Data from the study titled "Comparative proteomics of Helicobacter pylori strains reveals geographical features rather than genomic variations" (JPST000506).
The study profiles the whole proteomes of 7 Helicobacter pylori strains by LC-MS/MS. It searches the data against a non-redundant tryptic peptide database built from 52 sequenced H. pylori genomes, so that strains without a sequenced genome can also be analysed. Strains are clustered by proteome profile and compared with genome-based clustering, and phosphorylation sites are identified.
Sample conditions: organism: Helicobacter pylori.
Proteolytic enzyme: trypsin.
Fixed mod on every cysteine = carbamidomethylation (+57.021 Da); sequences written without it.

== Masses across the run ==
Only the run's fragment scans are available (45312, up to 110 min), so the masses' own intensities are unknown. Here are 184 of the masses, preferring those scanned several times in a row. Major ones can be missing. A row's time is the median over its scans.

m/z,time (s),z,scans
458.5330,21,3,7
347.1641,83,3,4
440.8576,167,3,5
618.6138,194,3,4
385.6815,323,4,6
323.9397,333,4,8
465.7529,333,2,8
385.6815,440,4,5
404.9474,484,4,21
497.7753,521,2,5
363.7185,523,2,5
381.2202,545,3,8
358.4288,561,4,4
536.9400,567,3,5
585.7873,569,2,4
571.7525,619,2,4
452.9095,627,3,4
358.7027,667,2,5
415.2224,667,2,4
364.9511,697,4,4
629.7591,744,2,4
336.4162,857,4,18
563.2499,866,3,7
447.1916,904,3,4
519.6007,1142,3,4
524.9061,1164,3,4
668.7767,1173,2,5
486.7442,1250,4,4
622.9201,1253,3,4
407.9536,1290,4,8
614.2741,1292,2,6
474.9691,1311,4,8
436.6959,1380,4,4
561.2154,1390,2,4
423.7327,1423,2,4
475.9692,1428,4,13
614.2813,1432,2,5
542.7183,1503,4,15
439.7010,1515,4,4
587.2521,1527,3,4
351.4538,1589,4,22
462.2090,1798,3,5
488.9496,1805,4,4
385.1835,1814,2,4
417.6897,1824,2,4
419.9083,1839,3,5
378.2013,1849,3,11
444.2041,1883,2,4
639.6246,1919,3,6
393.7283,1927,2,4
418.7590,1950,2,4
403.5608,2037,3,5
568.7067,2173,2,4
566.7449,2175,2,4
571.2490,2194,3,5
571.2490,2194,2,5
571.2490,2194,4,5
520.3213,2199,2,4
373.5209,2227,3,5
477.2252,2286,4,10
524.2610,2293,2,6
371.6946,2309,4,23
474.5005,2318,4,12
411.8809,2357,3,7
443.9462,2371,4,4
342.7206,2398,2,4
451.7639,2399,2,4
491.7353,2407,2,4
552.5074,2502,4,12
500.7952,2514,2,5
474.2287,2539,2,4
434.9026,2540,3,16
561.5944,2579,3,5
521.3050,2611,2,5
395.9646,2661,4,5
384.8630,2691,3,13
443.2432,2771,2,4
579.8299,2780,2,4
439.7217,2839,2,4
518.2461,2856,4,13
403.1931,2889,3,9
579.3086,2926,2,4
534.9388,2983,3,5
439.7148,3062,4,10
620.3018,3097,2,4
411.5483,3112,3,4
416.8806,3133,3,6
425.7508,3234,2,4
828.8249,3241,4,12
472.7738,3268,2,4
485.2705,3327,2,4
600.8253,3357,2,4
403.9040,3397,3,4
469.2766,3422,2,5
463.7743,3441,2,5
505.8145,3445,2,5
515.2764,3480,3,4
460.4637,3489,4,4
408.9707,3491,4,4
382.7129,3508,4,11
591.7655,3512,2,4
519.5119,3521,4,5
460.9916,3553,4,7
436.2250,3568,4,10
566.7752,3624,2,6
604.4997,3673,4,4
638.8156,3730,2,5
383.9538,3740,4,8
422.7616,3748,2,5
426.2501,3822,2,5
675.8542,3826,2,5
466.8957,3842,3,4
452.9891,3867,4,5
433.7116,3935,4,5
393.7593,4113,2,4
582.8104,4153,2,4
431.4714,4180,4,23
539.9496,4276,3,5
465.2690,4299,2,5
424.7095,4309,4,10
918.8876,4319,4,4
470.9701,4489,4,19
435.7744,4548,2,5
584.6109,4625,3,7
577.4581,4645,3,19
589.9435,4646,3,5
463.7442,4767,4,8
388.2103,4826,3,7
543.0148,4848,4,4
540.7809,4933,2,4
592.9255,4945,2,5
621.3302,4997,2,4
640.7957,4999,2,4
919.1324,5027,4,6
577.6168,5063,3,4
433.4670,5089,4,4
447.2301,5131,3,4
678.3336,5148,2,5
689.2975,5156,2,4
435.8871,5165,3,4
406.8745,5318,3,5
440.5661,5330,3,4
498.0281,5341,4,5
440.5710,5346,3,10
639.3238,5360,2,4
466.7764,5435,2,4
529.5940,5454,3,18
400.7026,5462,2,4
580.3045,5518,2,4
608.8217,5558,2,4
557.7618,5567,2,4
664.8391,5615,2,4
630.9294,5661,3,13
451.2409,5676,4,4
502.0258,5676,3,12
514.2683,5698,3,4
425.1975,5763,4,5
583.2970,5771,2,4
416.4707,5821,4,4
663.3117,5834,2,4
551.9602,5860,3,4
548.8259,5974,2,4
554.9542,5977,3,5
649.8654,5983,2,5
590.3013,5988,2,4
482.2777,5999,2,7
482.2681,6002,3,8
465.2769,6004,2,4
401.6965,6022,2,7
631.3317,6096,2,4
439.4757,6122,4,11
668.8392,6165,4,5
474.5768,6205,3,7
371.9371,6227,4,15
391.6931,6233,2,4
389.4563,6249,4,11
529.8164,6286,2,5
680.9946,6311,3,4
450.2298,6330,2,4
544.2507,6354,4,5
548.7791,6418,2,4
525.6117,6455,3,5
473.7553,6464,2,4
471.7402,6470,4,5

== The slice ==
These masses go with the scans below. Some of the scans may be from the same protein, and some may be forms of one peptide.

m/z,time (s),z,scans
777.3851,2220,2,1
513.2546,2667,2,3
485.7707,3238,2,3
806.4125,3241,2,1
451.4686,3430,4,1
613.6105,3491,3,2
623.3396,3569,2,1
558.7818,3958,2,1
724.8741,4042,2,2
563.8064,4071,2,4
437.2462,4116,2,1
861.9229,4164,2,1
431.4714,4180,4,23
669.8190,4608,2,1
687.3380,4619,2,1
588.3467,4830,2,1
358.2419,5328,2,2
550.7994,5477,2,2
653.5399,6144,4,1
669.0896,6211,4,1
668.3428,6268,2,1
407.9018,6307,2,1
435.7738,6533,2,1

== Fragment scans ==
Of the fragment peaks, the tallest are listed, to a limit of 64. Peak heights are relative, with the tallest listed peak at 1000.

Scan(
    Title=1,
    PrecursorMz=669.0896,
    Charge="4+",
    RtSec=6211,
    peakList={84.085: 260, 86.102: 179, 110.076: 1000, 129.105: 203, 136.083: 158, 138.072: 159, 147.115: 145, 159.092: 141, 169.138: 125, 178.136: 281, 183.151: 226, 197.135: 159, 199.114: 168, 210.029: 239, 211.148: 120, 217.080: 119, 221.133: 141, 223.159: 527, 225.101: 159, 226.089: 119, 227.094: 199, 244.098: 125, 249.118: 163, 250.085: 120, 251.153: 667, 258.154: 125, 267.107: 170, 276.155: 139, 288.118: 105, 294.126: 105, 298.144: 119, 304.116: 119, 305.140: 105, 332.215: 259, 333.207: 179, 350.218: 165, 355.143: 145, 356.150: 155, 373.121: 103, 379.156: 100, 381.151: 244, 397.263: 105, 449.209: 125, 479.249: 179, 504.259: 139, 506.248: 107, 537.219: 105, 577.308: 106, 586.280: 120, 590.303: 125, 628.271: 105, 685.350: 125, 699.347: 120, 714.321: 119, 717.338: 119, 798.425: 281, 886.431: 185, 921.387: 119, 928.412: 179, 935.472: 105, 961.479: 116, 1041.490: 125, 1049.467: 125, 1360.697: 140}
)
Call: HLVEYGVHQDVTPIATNTDGQHLK with an M+1 precursor (prob. 55%) or HLVEYGVHQDVTPIATN(deam)TDGQHLK (prob. 10%) or HLVEYGVHQDVTPIATNTDGQ(deam)HLK (prob. 10%)
Protein: Cell division protein FtsZ (ftsZ, A0A377RUK0), if the peptide is right
Identified fragments, assuming the first:
mz,ion
110.076,a1
129.105,y1-18
147.115,y1
223.159,a2
251.153,b2
332.215,b3-18
350.218,b3
381.151,internal-HQD
397.263,y3
449.209,internal-VEYG
479.249,b4
590.303,y11-18^2
699.347,b6
798.425,b7
935.472,b8
1360.697,b12-18

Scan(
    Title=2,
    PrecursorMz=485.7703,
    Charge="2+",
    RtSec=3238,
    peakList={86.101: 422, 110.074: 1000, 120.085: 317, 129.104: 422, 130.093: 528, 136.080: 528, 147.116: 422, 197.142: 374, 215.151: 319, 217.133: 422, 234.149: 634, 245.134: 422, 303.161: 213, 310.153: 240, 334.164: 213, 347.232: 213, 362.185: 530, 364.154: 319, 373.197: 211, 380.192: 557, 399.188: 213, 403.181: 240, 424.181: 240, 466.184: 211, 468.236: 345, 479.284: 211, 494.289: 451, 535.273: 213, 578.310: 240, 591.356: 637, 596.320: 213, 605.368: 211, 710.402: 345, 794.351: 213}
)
Call: EIHPFISK (prob. 99%)
Protein: a variant or close relative of Phosphopantetheine adenylyltransferase (coaD, O26010)
Identified fragments:
mz,ion
110.074,immonium H
120.085,immonium F
129.104,y1-18
147.116,y1
234.149,y2
347.232,y3
362.185,b3-18
380.192,b3
494.289,y4
591.356,y5
710.402,y6-18

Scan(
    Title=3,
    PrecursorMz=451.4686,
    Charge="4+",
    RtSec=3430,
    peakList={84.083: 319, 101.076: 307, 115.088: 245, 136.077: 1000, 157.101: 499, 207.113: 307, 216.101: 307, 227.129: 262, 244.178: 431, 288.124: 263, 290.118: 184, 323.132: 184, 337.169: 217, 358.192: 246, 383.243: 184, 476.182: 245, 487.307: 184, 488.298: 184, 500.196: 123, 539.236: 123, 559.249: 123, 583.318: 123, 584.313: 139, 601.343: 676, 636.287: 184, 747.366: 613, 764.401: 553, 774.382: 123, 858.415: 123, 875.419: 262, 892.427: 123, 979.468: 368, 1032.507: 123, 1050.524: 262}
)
Call: VGAYGSSMASQYNSRPK (prob. 90%)
Protein: Diaminopimelate decarboxylase (lysA, B4XMC6)
Identified fragments:
mz,ion
84.083,immonium K-17
136.077,immonium Y
157.101,b2
216.101,internal-SQ
290.118,internal-SMA
383.243,y3-17
487.307,y4
583.318,y5-18
584.313,y5-17
601.343,y5
747.366,y6-17
764.401,y6
875.419,y7-17
979.468,y8
1032.507,y9-18
1050.524,y9

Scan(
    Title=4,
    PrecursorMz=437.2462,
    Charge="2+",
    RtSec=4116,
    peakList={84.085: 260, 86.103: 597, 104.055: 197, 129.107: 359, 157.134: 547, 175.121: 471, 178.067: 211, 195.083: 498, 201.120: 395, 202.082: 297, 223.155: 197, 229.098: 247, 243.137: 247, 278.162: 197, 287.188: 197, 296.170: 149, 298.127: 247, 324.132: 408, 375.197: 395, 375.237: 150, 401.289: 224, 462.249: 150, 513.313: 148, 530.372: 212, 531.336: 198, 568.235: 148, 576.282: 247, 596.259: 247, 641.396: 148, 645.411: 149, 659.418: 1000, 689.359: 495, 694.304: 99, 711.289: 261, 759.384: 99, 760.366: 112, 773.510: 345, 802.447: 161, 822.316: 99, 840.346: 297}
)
Call: ALLNSPMK (prob. 99%)
Protein: Periplasmic protein (RGC63_02140, A0AAW9KMT8)
Identified fragments:
mz,ion
104.055,immonium M
157.134,a2
278.162,y2
375.197,y3
462.249,y4
576.282,y5
689.359,y6
802.447,y7

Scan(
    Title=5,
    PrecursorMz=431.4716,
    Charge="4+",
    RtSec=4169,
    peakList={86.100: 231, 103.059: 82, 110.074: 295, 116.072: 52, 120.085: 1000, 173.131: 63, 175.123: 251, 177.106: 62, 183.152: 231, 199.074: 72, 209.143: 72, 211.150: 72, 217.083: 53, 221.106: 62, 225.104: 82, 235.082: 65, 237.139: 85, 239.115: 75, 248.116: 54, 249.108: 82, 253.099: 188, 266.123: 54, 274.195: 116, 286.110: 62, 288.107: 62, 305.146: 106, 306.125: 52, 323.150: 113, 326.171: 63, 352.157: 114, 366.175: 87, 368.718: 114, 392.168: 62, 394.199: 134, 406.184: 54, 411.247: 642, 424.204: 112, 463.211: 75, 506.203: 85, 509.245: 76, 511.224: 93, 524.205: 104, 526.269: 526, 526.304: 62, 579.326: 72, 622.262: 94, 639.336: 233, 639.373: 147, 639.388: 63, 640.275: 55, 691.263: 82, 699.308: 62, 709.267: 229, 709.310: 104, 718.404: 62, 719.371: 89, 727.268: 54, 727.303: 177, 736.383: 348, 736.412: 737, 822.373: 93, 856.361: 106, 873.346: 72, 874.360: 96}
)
Call: FGQHTSESIPIDHVR (prob. 99%)
Protein: Cell division protein FtsZ (ftsZ, A0A377RUK0)
Identified fragments:
mz,ion
86.100,immonium L/I
110.074,immonium H
120.085,a1
175.123,y1
177.106,a2
183.152,internal-IP-28
199.074,internal-SE-18
209.143,internal-HV-28
211.150,internal-IP
217.083,internal-SE
221.106,internal-HT-18
225.104,internal-DH-28
237.139,internal-HV
239.115,internal-HT
253.099,internal-DH
266.123,internal-QH
274.195,y2
323.150,internal-GQH
326.171,internal-PID
368.718,y6^2
411.247,y3
424.204,internal-GQHT
509.245,y4-17
526.269,y4
639.373,y5
640.275,b6-18
718.404,y6-18
719.371,y6-17
736.412,y6
856.361,b8-18
874.360,b8

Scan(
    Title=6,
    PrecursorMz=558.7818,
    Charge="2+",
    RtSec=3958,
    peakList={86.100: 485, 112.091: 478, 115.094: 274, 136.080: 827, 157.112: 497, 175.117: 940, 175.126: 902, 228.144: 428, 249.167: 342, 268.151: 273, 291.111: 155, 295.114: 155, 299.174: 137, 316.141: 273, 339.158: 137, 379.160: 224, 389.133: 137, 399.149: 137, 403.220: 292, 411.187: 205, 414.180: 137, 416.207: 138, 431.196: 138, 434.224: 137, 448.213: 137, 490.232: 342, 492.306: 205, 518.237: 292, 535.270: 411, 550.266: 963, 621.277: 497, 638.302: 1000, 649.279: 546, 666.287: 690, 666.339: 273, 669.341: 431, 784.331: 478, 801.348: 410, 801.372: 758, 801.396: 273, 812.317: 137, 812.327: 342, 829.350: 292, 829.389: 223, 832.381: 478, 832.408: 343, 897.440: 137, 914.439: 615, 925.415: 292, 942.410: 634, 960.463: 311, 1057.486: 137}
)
Call: RQYSMYLR (prob. 99%)
Protein: Outer membrane protein (B0X41_01985, A0AB36KDL6)
Identified fragments:
mz,ion
157.112,y1-18
175.117,y1
268.151,b2-17
379.160,internal-QYS
431.196,b3-17
434.224,y3-17
448.213,b3
518.237,b4-17
535.270,b4
550.266,precursor-17^2
638.302,a5
649.279,b5-17
666.287,b5
669.341,y5
801.372,a6
812.327,b6-17
829.350,b6
832.408,y6
925.415,b7-17
960.463,y7

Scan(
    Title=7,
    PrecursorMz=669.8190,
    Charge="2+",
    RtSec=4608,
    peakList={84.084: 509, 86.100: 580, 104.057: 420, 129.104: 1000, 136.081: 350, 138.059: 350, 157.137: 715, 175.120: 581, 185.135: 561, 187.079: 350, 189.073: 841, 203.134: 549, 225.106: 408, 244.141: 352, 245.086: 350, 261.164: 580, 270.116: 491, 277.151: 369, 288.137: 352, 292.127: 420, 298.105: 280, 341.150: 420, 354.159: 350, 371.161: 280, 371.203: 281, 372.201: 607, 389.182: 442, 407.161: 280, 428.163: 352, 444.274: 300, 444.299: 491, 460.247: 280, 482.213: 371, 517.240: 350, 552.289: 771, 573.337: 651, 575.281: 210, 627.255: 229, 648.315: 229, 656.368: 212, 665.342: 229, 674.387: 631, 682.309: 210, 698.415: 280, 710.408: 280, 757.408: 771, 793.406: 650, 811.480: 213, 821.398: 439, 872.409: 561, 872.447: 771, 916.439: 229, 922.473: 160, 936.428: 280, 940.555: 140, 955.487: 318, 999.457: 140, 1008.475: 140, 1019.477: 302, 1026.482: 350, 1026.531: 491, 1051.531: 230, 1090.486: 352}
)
Call: MGVEEGAIYQNK (prob. 60%) or MGVEEGALYQNK (prob. 35%)
Protein: Outer membrane beta-barrel protein (C2842_05435, A0AAC8N2C7)
Identified fragments, assuming the first:
mz,ion
84.084,immonium K-17
86.100,immonium L/I
104.057,immonium M
129.104,y1-18
136.081,immonium Y
189.073,b2
244.141,y2-17
261.164,y2
270.116,b3-18
288.137,b3
371.203,internal-EGAI
372.201,y3-17
517.240,y9-18^2
552.289,y4
648.315,y5-17
665.342,y5
793.406,y7
922.473,y8
1051.531,y9

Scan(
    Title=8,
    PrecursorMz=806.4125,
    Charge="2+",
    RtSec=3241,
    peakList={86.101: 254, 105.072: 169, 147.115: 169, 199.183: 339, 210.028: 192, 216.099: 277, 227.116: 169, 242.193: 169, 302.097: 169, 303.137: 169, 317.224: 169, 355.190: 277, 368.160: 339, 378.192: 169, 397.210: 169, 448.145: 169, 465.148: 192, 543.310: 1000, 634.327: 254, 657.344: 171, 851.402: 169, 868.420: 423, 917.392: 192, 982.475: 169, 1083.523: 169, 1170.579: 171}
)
Call: LISQSTNPNNPEGLK (prob. 99%)
Protein: Putative Outer membrane protein (A0A6F8EKS1)
Identified fragments:
mz,ion
147.115,y1
199.183,a2
216.099,internal-SQ
317.224,y3
397.210,internal-PEGL
543.310,y5
657.344,y6
851.402,y8-17
868.420,y8
982.475,y9
1083.523,y10
1170.579,y11

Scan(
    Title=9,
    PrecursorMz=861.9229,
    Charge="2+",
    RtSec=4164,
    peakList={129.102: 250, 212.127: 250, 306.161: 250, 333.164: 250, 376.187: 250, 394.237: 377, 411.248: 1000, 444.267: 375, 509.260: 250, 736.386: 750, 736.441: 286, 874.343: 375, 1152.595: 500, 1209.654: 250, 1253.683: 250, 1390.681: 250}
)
Call: FGQHTSESIPIDHVR (prob. 90%)
Protein: Cell division protein FtsZ (ftsZ, A0A377RUK0)
Identified fragments:
mz,ion
333.164,b3
411.248,y3
509.260,y4-17
736.386,y6
874.343,b8
1152.595,y10
1253.683,y11
1390.681,y12

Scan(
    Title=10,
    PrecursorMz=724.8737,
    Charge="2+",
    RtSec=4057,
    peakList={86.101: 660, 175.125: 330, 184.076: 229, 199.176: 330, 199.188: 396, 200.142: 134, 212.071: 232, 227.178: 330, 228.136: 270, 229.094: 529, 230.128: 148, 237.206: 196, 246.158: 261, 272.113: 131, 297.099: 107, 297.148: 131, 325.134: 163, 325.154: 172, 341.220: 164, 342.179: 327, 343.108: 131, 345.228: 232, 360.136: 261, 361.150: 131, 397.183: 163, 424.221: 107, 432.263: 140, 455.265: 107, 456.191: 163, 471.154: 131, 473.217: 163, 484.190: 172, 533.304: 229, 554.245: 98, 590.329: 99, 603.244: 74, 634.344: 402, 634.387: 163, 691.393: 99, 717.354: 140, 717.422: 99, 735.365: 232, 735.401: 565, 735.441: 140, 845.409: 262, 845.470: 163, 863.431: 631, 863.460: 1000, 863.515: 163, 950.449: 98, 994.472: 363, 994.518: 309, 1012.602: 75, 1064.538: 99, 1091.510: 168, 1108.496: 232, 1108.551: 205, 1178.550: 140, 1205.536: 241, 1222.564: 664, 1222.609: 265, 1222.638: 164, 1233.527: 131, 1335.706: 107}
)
Call: ILNNMQTTTSVAR (prob. 99%)
Protein: a variant or close relative of D-lactate dehydrogenase (cytochrome) (EGV97_01930, A0A4Y4XJH9)
Identified fragments:
mz,ion
175.125,y1
199.176,a2
227.178,b2
246.158,y2
341.220,b3
342.179,internal-LNN
345.228,y3
360.136,internal-NNM
432.263,y4
455.265,b4
473.217,internal-LNNM
533.304,y5
634.344,y6
735.401,y7
845.470,y8-18
863.460,y8
994.518,y9
1091.510,y10-17
1108.551,y10
1205.536,y11-17
1222.564,y11
1335.706,y12

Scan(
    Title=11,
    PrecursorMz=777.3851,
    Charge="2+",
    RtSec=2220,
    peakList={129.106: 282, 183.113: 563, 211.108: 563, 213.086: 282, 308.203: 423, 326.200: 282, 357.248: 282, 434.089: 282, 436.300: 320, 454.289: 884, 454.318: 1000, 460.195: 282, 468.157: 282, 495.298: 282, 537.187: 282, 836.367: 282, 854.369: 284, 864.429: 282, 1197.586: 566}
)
Call: EVQPDSNASATPPIK (prob. 60%)
Protein: Flagellar protein (RGC53_01235, A0AAW8XDM2), if the peptide is right
Identified fragments:
mz,ion
211.108,b2-18
357.248,y3
454.289,y4
1197.586,b12

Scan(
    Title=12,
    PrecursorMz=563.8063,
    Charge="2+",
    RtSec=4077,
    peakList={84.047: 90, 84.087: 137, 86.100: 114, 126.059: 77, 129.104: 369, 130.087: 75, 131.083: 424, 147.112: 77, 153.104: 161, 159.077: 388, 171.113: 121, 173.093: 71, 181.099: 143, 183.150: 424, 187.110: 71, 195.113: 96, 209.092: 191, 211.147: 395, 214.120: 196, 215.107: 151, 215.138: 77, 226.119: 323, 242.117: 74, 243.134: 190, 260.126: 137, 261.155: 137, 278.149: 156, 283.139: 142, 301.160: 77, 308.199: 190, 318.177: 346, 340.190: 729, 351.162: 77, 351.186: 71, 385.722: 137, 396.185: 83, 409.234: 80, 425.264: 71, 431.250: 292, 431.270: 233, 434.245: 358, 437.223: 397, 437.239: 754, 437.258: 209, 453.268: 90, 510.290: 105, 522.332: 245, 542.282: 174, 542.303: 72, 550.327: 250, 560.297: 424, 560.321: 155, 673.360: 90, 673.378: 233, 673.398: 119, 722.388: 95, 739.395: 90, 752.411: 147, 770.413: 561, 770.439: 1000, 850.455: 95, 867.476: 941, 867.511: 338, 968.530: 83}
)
Call: SATPPIEIGNK (prob. 99%)
Protein: Aspartate--tRNA(Asp/Asn) ligase (aspS, Q9ZLL9)
Identified fragments:
mz,ion
84.047,immonium E-18
129.104,y1-18
130.087,y1-17
131.083,a2
147.112,y1
159.077,b2
242.117,b3-18
260.126,b3
261.155,y2
301.160,y3-17
308.199,internal-PPI
318.177,y3
340.190,internal-PIE
385.722,y7^2
431.270,y4
434.245,y8^2
437.239,internal-PPIE
453.268,internal-PIEI
510.290,internal-PIEIG
542.303,y5-18
550.327,internal-PPIEI
560.297,y5
673.378,y6
752.411,y7-18
770.439,y7
850.455,y8-17
867.511,y8
968.530,y9

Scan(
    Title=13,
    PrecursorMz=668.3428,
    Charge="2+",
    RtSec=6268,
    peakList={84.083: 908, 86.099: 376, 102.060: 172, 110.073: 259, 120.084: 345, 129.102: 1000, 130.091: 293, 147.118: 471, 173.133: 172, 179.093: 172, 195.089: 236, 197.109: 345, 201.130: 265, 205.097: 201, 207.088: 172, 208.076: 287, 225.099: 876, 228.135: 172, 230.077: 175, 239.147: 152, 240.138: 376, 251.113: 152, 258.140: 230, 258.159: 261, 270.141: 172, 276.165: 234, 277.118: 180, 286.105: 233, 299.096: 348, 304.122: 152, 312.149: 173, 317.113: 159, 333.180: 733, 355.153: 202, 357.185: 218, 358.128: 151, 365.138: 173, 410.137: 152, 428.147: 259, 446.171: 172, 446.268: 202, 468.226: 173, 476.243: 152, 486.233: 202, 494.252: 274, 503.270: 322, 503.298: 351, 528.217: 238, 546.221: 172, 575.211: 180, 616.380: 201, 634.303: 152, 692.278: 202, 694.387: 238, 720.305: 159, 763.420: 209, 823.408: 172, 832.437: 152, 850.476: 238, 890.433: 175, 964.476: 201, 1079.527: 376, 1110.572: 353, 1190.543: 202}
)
Call: KQDNSFLGVAEK (prob. 99%)
Protein: Beta-lactamase (hcpE, A5JG95)
Identified fragments:
mz,ion
84.083,immonium K-17
86.099,immonium L/I
129.102,y1-18
130.091,y1-17
147.118,y1
228.135,internal-GVA
239.147,b2-18
240.138,b2-17
258.140,y2-18
276.165,y2
299.096,internal-DNS-18
317.113,internal-DNS
355.153,b3-17
446.268,y4
468.226,b4-18
486.233,b4
503.270,y5
616.380,y6
720.305,b6
763.420,y7
832.437,y8-18
850.476,y8
890.433,b8
964.476,y9
1079.527,y10
1190.543,y11-17

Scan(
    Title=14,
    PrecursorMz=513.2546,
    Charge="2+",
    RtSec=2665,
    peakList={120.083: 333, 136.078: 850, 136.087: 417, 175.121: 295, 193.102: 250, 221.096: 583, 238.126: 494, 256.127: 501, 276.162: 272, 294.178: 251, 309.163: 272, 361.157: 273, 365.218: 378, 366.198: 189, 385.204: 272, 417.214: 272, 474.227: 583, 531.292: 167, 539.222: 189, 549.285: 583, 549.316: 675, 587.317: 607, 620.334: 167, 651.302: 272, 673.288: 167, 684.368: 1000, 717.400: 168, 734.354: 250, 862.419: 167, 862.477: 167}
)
Call: YGANAPSAFK (prob. 99%)
Protein: Outer membrane beta-barrel protein (C2842_05435, A0AAC8N2C7)
Identified fragments:
mz,ion
120.083,immonium F
136.078,immonium Y
193.102,a2
221.096,b2
256.127,internal-APS
294.178,y2
365.218,y3
531.292,y5-18
549.316,y5
620.334,y6
734.354,y7
862.419,y9

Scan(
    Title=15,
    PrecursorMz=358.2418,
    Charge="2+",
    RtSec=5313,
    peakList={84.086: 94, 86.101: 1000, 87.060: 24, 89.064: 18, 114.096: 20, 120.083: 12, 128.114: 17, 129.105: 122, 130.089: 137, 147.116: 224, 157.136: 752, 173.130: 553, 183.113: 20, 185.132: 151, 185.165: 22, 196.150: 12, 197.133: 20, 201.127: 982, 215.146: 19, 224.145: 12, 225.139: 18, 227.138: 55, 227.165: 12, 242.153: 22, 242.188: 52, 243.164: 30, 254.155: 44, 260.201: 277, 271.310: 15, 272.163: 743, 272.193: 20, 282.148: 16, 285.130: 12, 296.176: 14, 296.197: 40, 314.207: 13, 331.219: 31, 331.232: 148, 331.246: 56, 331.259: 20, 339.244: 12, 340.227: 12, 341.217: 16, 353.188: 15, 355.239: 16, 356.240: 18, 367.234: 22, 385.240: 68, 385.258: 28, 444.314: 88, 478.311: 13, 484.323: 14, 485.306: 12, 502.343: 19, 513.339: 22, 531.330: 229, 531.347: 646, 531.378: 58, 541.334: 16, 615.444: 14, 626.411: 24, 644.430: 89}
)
Call: AISLAIK (prob. 90%) or ALSLALK (prob. 10%)
Protein: Protein RecA (recA, P42445)
Identified fragments, assuming the first:
mz,ion
130.089,y1-17
147.116,y1
157.136,a2
173.130,internal-IS-28
183.113,internal-IS-18
185.132,b2
201.127,internal-IS
242.188,y2-18
243.164,y2-17
254.155,b3-18
260.201,y2
272.163,b3
314.207,y3-17
331.232,y3
367.234,b4-18
385.240,b4
444.314,y4
513.339,y5-18
531.347,y5
626.411,y6-18
644.430,y6

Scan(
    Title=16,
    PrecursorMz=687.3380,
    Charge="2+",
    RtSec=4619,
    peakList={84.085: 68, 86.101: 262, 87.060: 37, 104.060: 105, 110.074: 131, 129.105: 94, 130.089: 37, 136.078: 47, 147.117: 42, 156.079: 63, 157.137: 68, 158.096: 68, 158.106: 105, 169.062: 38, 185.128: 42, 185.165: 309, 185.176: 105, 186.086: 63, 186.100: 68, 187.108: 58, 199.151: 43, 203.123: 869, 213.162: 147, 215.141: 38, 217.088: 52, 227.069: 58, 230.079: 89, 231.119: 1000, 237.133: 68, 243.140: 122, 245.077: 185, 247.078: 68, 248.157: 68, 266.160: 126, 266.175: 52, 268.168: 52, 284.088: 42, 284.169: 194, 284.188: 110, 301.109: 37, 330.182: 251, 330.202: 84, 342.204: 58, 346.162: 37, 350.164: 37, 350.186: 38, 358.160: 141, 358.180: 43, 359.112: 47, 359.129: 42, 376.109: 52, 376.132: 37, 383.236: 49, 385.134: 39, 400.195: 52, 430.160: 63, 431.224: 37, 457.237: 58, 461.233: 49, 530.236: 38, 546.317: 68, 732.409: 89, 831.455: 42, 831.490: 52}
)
Call: IANDEVSVYVHK (prob. 90%)
Protein: Flagellar motor switch protein FliM (AA973_02020, A0A1A9HC06)
Identified fragments:
mz,ion
110.074,immonium H
129.105,y1-18
130.089,y1-17
136.078,immonium Y
147.117,y1
157.137,a2
185.128,b2
266.160,y2-18
284.169,y2
358.180,y6-17^2
383.236,y3
546.317,y4
732.409,y6
831.455,y7

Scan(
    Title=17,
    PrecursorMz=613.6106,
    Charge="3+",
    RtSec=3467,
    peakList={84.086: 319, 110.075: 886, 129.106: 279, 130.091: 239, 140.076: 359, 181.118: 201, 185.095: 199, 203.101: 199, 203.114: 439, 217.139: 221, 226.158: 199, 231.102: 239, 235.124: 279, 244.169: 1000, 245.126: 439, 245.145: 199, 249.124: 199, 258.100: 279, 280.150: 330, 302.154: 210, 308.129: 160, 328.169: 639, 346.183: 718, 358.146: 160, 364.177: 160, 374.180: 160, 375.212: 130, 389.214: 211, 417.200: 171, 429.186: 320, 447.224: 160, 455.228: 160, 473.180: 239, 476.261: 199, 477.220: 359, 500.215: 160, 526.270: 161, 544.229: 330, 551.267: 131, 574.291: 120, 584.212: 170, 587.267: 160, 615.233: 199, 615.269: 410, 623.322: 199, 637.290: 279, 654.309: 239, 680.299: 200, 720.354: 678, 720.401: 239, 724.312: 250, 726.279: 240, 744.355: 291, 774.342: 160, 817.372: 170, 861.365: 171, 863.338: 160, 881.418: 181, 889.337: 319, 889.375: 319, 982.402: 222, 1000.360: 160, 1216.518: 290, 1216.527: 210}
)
Call: TEN(deam)GYHAAHHPFTMPK (prob. 75%)
Protein: Aspartate--tRNA(Asp/Asn) ligase (aspS, Q9ZLL9), if the peptide is right
Identified fragments:
mz,ion
129.106,y1-18
130.091,y1-17
203.101,a2
226.158,y2-18
231.102,b2
244.169,y2
328.169,internal-PFT-18
346.183,internal-PFT
375.212,y3
417.200,internal-HAAH
429.186,internal-GYHA
473.180,internal-N(deam)GYH
476.261,y4
477.220,internal-PFTM
623.322,y5
720.354,y6
724.312,b13-17^2
774.342,b7
982.402,b9
1216.518,b11

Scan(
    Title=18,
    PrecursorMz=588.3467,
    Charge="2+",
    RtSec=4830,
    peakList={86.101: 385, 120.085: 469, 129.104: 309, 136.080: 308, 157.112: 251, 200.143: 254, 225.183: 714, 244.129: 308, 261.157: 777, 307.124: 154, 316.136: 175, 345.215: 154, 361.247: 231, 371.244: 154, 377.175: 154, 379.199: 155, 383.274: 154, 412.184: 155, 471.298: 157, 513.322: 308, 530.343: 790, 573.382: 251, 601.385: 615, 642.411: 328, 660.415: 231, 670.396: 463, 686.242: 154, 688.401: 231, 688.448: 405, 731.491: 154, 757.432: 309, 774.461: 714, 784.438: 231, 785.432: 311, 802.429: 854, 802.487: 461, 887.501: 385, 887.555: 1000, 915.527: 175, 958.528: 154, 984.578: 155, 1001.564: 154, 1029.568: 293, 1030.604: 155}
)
Call: RIIFASNLNK (prob. 99%)
Protein: ATP-dependent Clp protease ATP-binding subunit ClpX (clpX, O25926)
Identified fragments:
mz,ion
129.104,y1-18
244.129,y2-17
261.157,y2
383.274,b3
513.322,b4-17
530.343,b4
573.382,a5
601.385,b5
660.415,a6
670.396,b6-18
688.401,b6
774.461,a7
784.438,b7-18
785.432,b7-17
802.429,b7
915.527,b8
1001.564,y9-18
1029.568,b9

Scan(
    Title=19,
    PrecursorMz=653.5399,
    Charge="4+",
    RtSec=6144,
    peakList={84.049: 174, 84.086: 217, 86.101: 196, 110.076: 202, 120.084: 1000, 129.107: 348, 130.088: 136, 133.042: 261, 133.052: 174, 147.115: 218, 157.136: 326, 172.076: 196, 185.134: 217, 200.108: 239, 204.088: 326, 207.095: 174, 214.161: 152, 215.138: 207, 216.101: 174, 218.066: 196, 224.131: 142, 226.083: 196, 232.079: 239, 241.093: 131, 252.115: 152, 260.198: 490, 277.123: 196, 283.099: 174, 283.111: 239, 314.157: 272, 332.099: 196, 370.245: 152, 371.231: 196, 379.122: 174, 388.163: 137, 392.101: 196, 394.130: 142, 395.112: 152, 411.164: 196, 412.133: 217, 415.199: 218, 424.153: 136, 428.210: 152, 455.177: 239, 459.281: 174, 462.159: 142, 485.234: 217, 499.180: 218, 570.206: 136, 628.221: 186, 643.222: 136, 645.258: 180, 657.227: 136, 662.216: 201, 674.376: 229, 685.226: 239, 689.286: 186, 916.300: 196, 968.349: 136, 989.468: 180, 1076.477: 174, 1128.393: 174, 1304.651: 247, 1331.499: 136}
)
Call: ALENGCFVCACNHSGEETNAQLK with an M+2 precursor (prob. 85%)
Identified fragments:
mz,ion
130.088,y1-17
133.042,immonium C(cam)
147.115,y1
157.136,a2
185.134,b2
260.198,y2
314.157,b3
332.099,internal-NGC
370.245,y3-18
371.231,y3-17
392.101,internal-CAC
411.164,internal-HSGE
412.133,internal-CNH
428.210,b4
459.281,y4
485.234,b5
628.221,b6-17
645.258,b6
674.376,y6
968.349,b17^2
989.468,y9
1076.477,y10

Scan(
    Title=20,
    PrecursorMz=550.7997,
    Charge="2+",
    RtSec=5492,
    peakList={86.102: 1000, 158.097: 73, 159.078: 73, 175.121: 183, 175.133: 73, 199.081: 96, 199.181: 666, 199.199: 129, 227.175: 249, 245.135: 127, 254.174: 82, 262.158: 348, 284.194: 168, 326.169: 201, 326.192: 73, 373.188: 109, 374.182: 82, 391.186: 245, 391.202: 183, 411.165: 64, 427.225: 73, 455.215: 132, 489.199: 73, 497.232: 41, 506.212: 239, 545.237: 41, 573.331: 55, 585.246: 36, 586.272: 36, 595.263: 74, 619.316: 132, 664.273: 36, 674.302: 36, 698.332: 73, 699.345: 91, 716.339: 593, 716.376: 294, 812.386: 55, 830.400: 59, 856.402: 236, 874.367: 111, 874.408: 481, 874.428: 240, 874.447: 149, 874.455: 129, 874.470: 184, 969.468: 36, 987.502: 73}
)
Call: LIGTPLDESR (prob. 99%)
Protein: Cytochrome c biogenesis protein CcsA (ccsA, A0ABD7CCV1)
Identified fragments:
mz,ion
158.097,y1-17
159.078,internal-GT
175.121,y1
199.181,a2
227.175,b2
262.158,y2
284.194,b3
326.169,internal-PLD
373.188,y3-18
391.186,y3
427.225,internal-TPLD
455.215,internal-PLDE
489.199,y4-17
506.212,y4
619.316,y5
698.332,y6-18
699.345,y6-17
716.376,y6
856.402,y8-18
874.428,y8
969.468,y9-18
987.502,y9

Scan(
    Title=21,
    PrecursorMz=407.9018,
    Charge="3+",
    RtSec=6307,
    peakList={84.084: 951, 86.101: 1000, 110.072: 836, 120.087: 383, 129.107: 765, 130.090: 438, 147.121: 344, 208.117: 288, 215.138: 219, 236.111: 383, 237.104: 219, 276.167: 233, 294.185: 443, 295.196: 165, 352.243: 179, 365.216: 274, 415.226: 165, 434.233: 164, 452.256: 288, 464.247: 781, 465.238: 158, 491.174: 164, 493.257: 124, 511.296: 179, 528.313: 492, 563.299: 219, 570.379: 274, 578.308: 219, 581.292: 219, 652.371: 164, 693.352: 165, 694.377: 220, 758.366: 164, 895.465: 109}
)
Call: KQISALESAFK (prob. 99%)
Protein: DNA topoisomerase 1 (topA, Q9ZMV7)
Identified fragments:
mz,ion
130.090,y1-17
276.167,y2-18
294.185,y2
365.216,y3
434.233,y4-18
452.256,y4
511.296,b5-17
528.313,b5
581.292,y5
694.377,y6

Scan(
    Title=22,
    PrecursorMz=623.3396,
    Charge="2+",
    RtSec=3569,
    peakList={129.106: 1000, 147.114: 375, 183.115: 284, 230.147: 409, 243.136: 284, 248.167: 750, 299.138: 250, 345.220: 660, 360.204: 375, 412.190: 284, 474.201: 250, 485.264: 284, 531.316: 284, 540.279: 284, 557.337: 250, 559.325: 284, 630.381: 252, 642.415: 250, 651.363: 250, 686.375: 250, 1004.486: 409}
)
Call: KLGADMVVSPTK (prob. 99%)
Protein: Potassium channel protein (EGV97_02945, A0A1V3A3V3)
Identified fragments:
mz,ion
129.106,y1-18
147.114,y1
230.147,y2-18
248.167,y2
345.220,y3
485.264,b5
531.316,y5
630.381,y6
1004.486,y10

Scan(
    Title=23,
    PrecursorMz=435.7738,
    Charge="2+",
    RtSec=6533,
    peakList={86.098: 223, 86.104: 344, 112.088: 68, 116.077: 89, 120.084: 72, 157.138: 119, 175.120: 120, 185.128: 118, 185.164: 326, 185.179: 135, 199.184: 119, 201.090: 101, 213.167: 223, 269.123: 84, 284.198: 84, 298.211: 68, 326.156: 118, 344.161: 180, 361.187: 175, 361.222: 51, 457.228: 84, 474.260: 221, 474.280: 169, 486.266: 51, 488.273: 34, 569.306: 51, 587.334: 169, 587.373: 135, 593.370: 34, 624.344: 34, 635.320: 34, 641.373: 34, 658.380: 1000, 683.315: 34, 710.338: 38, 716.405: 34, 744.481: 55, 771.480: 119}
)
Call: VIALIGER (prob. 99%)
Protein: Flagellum-specific ATP synthase (fliI, O07025)
Identified fragments:
mz,ion
86.098,immonium L/I
112.088,immonium R-17
157.138,internal-IA-28
175.120,y1
185.128,internal-IA
185.164,a2
213.167,b2
284.198,b3
298.211,internal-IAL
344.161,y3-17
361.187,y3
457.228,y4-17
474.260,y4
587.334,y5
641.373,y6-17
658.380,y6
771.480,y7

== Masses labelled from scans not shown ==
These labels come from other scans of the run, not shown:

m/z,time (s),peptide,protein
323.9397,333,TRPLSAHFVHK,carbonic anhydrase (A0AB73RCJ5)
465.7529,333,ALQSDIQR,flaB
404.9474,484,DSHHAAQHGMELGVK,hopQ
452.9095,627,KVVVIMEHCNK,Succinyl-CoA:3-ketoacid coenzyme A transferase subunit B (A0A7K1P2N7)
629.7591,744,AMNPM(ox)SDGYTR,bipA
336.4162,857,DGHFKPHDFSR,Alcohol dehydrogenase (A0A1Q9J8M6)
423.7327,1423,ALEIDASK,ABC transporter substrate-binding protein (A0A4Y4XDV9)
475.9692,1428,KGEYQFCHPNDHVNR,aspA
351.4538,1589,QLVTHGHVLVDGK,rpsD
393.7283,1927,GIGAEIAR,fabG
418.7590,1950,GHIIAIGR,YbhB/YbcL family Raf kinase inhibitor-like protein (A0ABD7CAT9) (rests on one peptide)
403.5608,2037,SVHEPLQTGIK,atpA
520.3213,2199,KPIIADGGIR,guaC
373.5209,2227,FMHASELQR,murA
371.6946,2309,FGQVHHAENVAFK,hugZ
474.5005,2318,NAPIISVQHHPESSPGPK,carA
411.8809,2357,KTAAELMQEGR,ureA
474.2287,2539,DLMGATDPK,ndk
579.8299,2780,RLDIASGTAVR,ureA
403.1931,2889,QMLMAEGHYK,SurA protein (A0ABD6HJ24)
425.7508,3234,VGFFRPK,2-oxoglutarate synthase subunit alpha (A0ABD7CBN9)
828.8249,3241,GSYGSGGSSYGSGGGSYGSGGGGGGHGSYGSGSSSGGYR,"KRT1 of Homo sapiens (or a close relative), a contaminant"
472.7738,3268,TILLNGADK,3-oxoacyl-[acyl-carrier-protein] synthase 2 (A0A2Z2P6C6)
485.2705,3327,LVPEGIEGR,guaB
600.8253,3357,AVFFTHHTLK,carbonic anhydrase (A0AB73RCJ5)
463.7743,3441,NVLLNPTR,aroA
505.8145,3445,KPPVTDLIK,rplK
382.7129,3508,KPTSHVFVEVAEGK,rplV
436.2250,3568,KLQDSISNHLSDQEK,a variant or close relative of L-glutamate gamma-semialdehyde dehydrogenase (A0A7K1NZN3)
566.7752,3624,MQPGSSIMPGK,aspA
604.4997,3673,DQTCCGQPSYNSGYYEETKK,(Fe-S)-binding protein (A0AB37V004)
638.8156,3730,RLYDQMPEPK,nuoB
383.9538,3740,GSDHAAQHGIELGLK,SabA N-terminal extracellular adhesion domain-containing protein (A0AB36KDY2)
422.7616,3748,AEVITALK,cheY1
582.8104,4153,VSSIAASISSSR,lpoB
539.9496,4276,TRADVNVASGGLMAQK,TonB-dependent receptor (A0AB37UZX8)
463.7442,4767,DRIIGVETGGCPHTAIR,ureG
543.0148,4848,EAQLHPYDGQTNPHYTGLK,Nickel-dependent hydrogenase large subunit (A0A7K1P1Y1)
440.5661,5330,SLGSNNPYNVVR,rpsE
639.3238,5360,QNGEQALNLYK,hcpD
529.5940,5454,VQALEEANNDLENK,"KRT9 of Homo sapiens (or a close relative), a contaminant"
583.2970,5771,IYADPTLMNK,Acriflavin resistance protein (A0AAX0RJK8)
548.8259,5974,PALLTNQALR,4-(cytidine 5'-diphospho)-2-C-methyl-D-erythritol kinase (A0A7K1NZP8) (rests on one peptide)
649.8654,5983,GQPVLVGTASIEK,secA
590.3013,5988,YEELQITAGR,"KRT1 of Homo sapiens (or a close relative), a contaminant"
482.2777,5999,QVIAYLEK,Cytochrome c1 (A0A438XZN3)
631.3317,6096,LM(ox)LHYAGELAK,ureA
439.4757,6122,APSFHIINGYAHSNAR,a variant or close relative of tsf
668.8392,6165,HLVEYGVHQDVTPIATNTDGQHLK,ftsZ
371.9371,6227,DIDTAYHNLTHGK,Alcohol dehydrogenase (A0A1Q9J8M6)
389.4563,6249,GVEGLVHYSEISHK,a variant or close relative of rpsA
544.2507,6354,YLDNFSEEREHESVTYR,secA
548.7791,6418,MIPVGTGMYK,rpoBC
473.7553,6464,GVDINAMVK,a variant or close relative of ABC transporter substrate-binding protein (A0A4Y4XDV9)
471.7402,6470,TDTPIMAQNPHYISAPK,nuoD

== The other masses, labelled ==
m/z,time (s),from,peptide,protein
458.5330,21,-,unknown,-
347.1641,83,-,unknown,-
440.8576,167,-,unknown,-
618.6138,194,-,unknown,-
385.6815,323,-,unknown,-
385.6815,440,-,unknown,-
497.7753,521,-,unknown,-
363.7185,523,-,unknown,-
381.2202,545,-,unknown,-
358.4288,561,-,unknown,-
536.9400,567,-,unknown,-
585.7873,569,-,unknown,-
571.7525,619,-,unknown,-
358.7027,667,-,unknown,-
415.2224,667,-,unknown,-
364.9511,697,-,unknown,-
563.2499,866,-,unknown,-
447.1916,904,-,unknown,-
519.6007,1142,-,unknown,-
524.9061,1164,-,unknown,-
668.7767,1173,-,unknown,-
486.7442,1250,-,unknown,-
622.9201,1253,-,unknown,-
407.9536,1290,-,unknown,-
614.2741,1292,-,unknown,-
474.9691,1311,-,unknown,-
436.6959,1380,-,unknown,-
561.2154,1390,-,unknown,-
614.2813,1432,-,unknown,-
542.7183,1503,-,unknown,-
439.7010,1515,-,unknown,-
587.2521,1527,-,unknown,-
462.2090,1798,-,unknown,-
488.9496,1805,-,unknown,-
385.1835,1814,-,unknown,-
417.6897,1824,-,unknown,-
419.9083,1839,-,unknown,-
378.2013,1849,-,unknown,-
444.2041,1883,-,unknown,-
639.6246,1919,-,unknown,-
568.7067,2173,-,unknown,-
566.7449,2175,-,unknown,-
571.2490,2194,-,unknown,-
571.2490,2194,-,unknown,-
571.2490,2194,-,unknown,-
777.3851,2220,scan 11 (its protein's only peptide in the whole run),EVQPDSNASATPPIK (uncertain),"Flagellar protein (A0AAW8XDM2), if the peptide is right (rests on one peptide)"
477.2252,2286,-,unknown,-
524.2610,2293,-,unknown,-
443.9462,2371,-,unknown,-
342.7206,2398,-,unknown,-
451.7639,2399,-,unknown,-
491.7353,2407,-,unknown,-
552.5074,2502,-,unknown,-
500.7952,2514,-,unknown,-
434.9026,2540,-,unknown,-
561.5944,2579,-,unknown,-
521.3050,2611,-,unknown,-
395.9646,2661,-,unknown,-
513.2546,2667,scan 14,YGANAPSAFK,Outer membrane beta-barrel protein (A0AAC8N2C7)
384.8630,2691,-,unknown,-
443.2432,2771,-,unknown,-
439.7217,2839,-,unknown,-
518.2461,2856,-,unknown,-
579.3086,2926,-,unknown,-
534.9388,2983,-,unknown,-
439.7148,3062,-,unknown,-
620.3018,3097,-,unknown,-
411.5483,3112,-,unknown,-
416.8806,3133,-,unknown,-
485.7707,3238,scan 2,EIHPFISK,a variant or close relative of coaD
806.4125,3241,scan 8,LISQSTNPNNPEGLK,Putative Outer membrane protein (A0A6F8EKS1)
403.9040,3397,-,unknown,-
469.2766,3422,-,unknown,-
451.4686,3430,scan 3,VGAYGSSMASQYNSRPK,lysA
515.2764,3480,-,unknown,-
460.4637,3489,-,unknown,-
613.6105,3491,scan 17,TEN(deam)GYHAAHHPFTMPK (uncertain),"aspS, if the peptide is right"
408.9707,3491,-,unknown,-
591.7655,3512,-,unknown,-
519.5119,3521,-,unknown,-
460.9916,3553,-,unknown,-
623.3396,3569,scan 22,KLGADMVVSPTK,Potassium channel protein (A0A1V3A3V3)
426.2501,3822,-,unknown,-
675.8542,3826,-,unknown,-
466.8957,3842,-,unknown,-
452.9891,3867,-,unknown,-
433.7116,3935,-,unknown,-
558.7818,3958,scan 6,RQYSMYLR,Outer membrane protein (A0AB36KDL6)
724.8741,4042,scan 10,ILNNMQTTTSVAR,a variant or close relative of D-lactate dehydrogenase (cytochrome) (A0A4Y4XJH9)
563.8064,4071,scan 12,SATPPIEIGNK,aspS
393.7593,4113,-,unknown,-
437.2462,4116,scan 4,ALLNSPMK,Periplasmic protein (A0AAW9KMT8)
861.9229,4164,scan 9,FGQHTSESIPIDHVR,ftsZ
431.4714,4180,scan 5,FGQHTSESIPIDHVR,ftsZ
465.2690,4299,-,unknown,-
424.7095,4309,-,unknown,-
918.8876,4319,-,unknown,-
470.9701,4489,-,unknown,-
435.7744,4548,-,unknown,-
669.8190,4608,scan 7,MGVEEGAIYQNK (I or L uncertain),Outer membrane beta-barrel protein (A0AAC8N2C7)
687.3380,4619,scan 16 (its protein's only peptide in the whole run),IANDEVSVYVHK,Flagellar motor switch protein FliM (A0A1A9HC06) (rests on one peptide)
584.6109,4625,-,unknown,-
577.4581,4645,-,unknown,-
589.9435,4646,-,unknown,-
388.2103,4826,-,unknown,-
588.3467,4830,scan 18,RIIFASNLNK,clpX
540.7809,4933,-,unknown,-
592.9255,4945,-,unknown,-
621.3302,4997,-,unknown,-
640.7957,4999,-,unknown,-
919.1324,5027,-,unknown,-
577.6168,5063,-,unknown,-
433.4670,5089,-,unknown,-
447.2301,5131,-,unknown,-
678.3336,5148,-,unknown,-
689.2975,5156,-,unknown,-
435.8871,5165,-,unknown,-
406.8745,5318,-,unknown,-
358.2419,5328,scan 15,AISLAIK,recA
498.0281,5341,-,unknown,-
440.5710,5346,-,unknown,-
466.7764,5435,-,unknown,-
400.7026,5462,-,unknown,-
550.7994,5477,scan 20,LIGTPLDESR,ccsA
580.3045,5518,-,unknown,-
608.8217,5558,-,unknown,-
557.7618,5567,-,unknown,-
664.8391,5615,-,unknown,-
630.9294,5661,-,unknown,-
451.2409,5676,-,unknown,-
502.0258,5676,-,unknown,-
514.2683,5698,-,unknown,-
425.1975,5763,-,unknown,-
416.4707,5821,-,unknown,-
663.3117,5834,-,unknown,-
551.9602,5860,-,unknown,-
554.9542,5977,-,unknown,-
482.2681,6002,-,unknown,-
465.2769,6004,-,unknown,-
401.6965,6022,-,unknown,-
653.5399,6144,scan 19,ALENGCFVCACNHSGEETNAQLK with an M+2 precursor,-
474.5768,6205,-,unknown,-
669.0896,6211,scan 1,HLVEYGVHQDVTPIATNTDGQHLK with an M+1 precursor (uncertain),"ftsZ, if the peptide is right"
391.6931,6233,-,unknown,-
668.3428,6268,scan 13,KQDNSFLGVAEK,hcpE
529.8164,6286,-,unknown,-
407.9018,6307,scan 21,KQISALESAFK,topA
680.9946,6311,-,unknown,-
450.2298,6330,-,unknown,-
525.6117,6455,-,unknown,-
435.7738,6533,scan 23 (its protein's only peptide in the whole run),VIALIGER,fliI (rests on one peptide)

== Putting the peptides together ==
- Scans 7 and 14: 2 peptides of Outer membrane beta-barrel protein (C2842_05435, A0AAC8N2C7). These scans cover residues 114-123 and 275-286 of its 314 residues.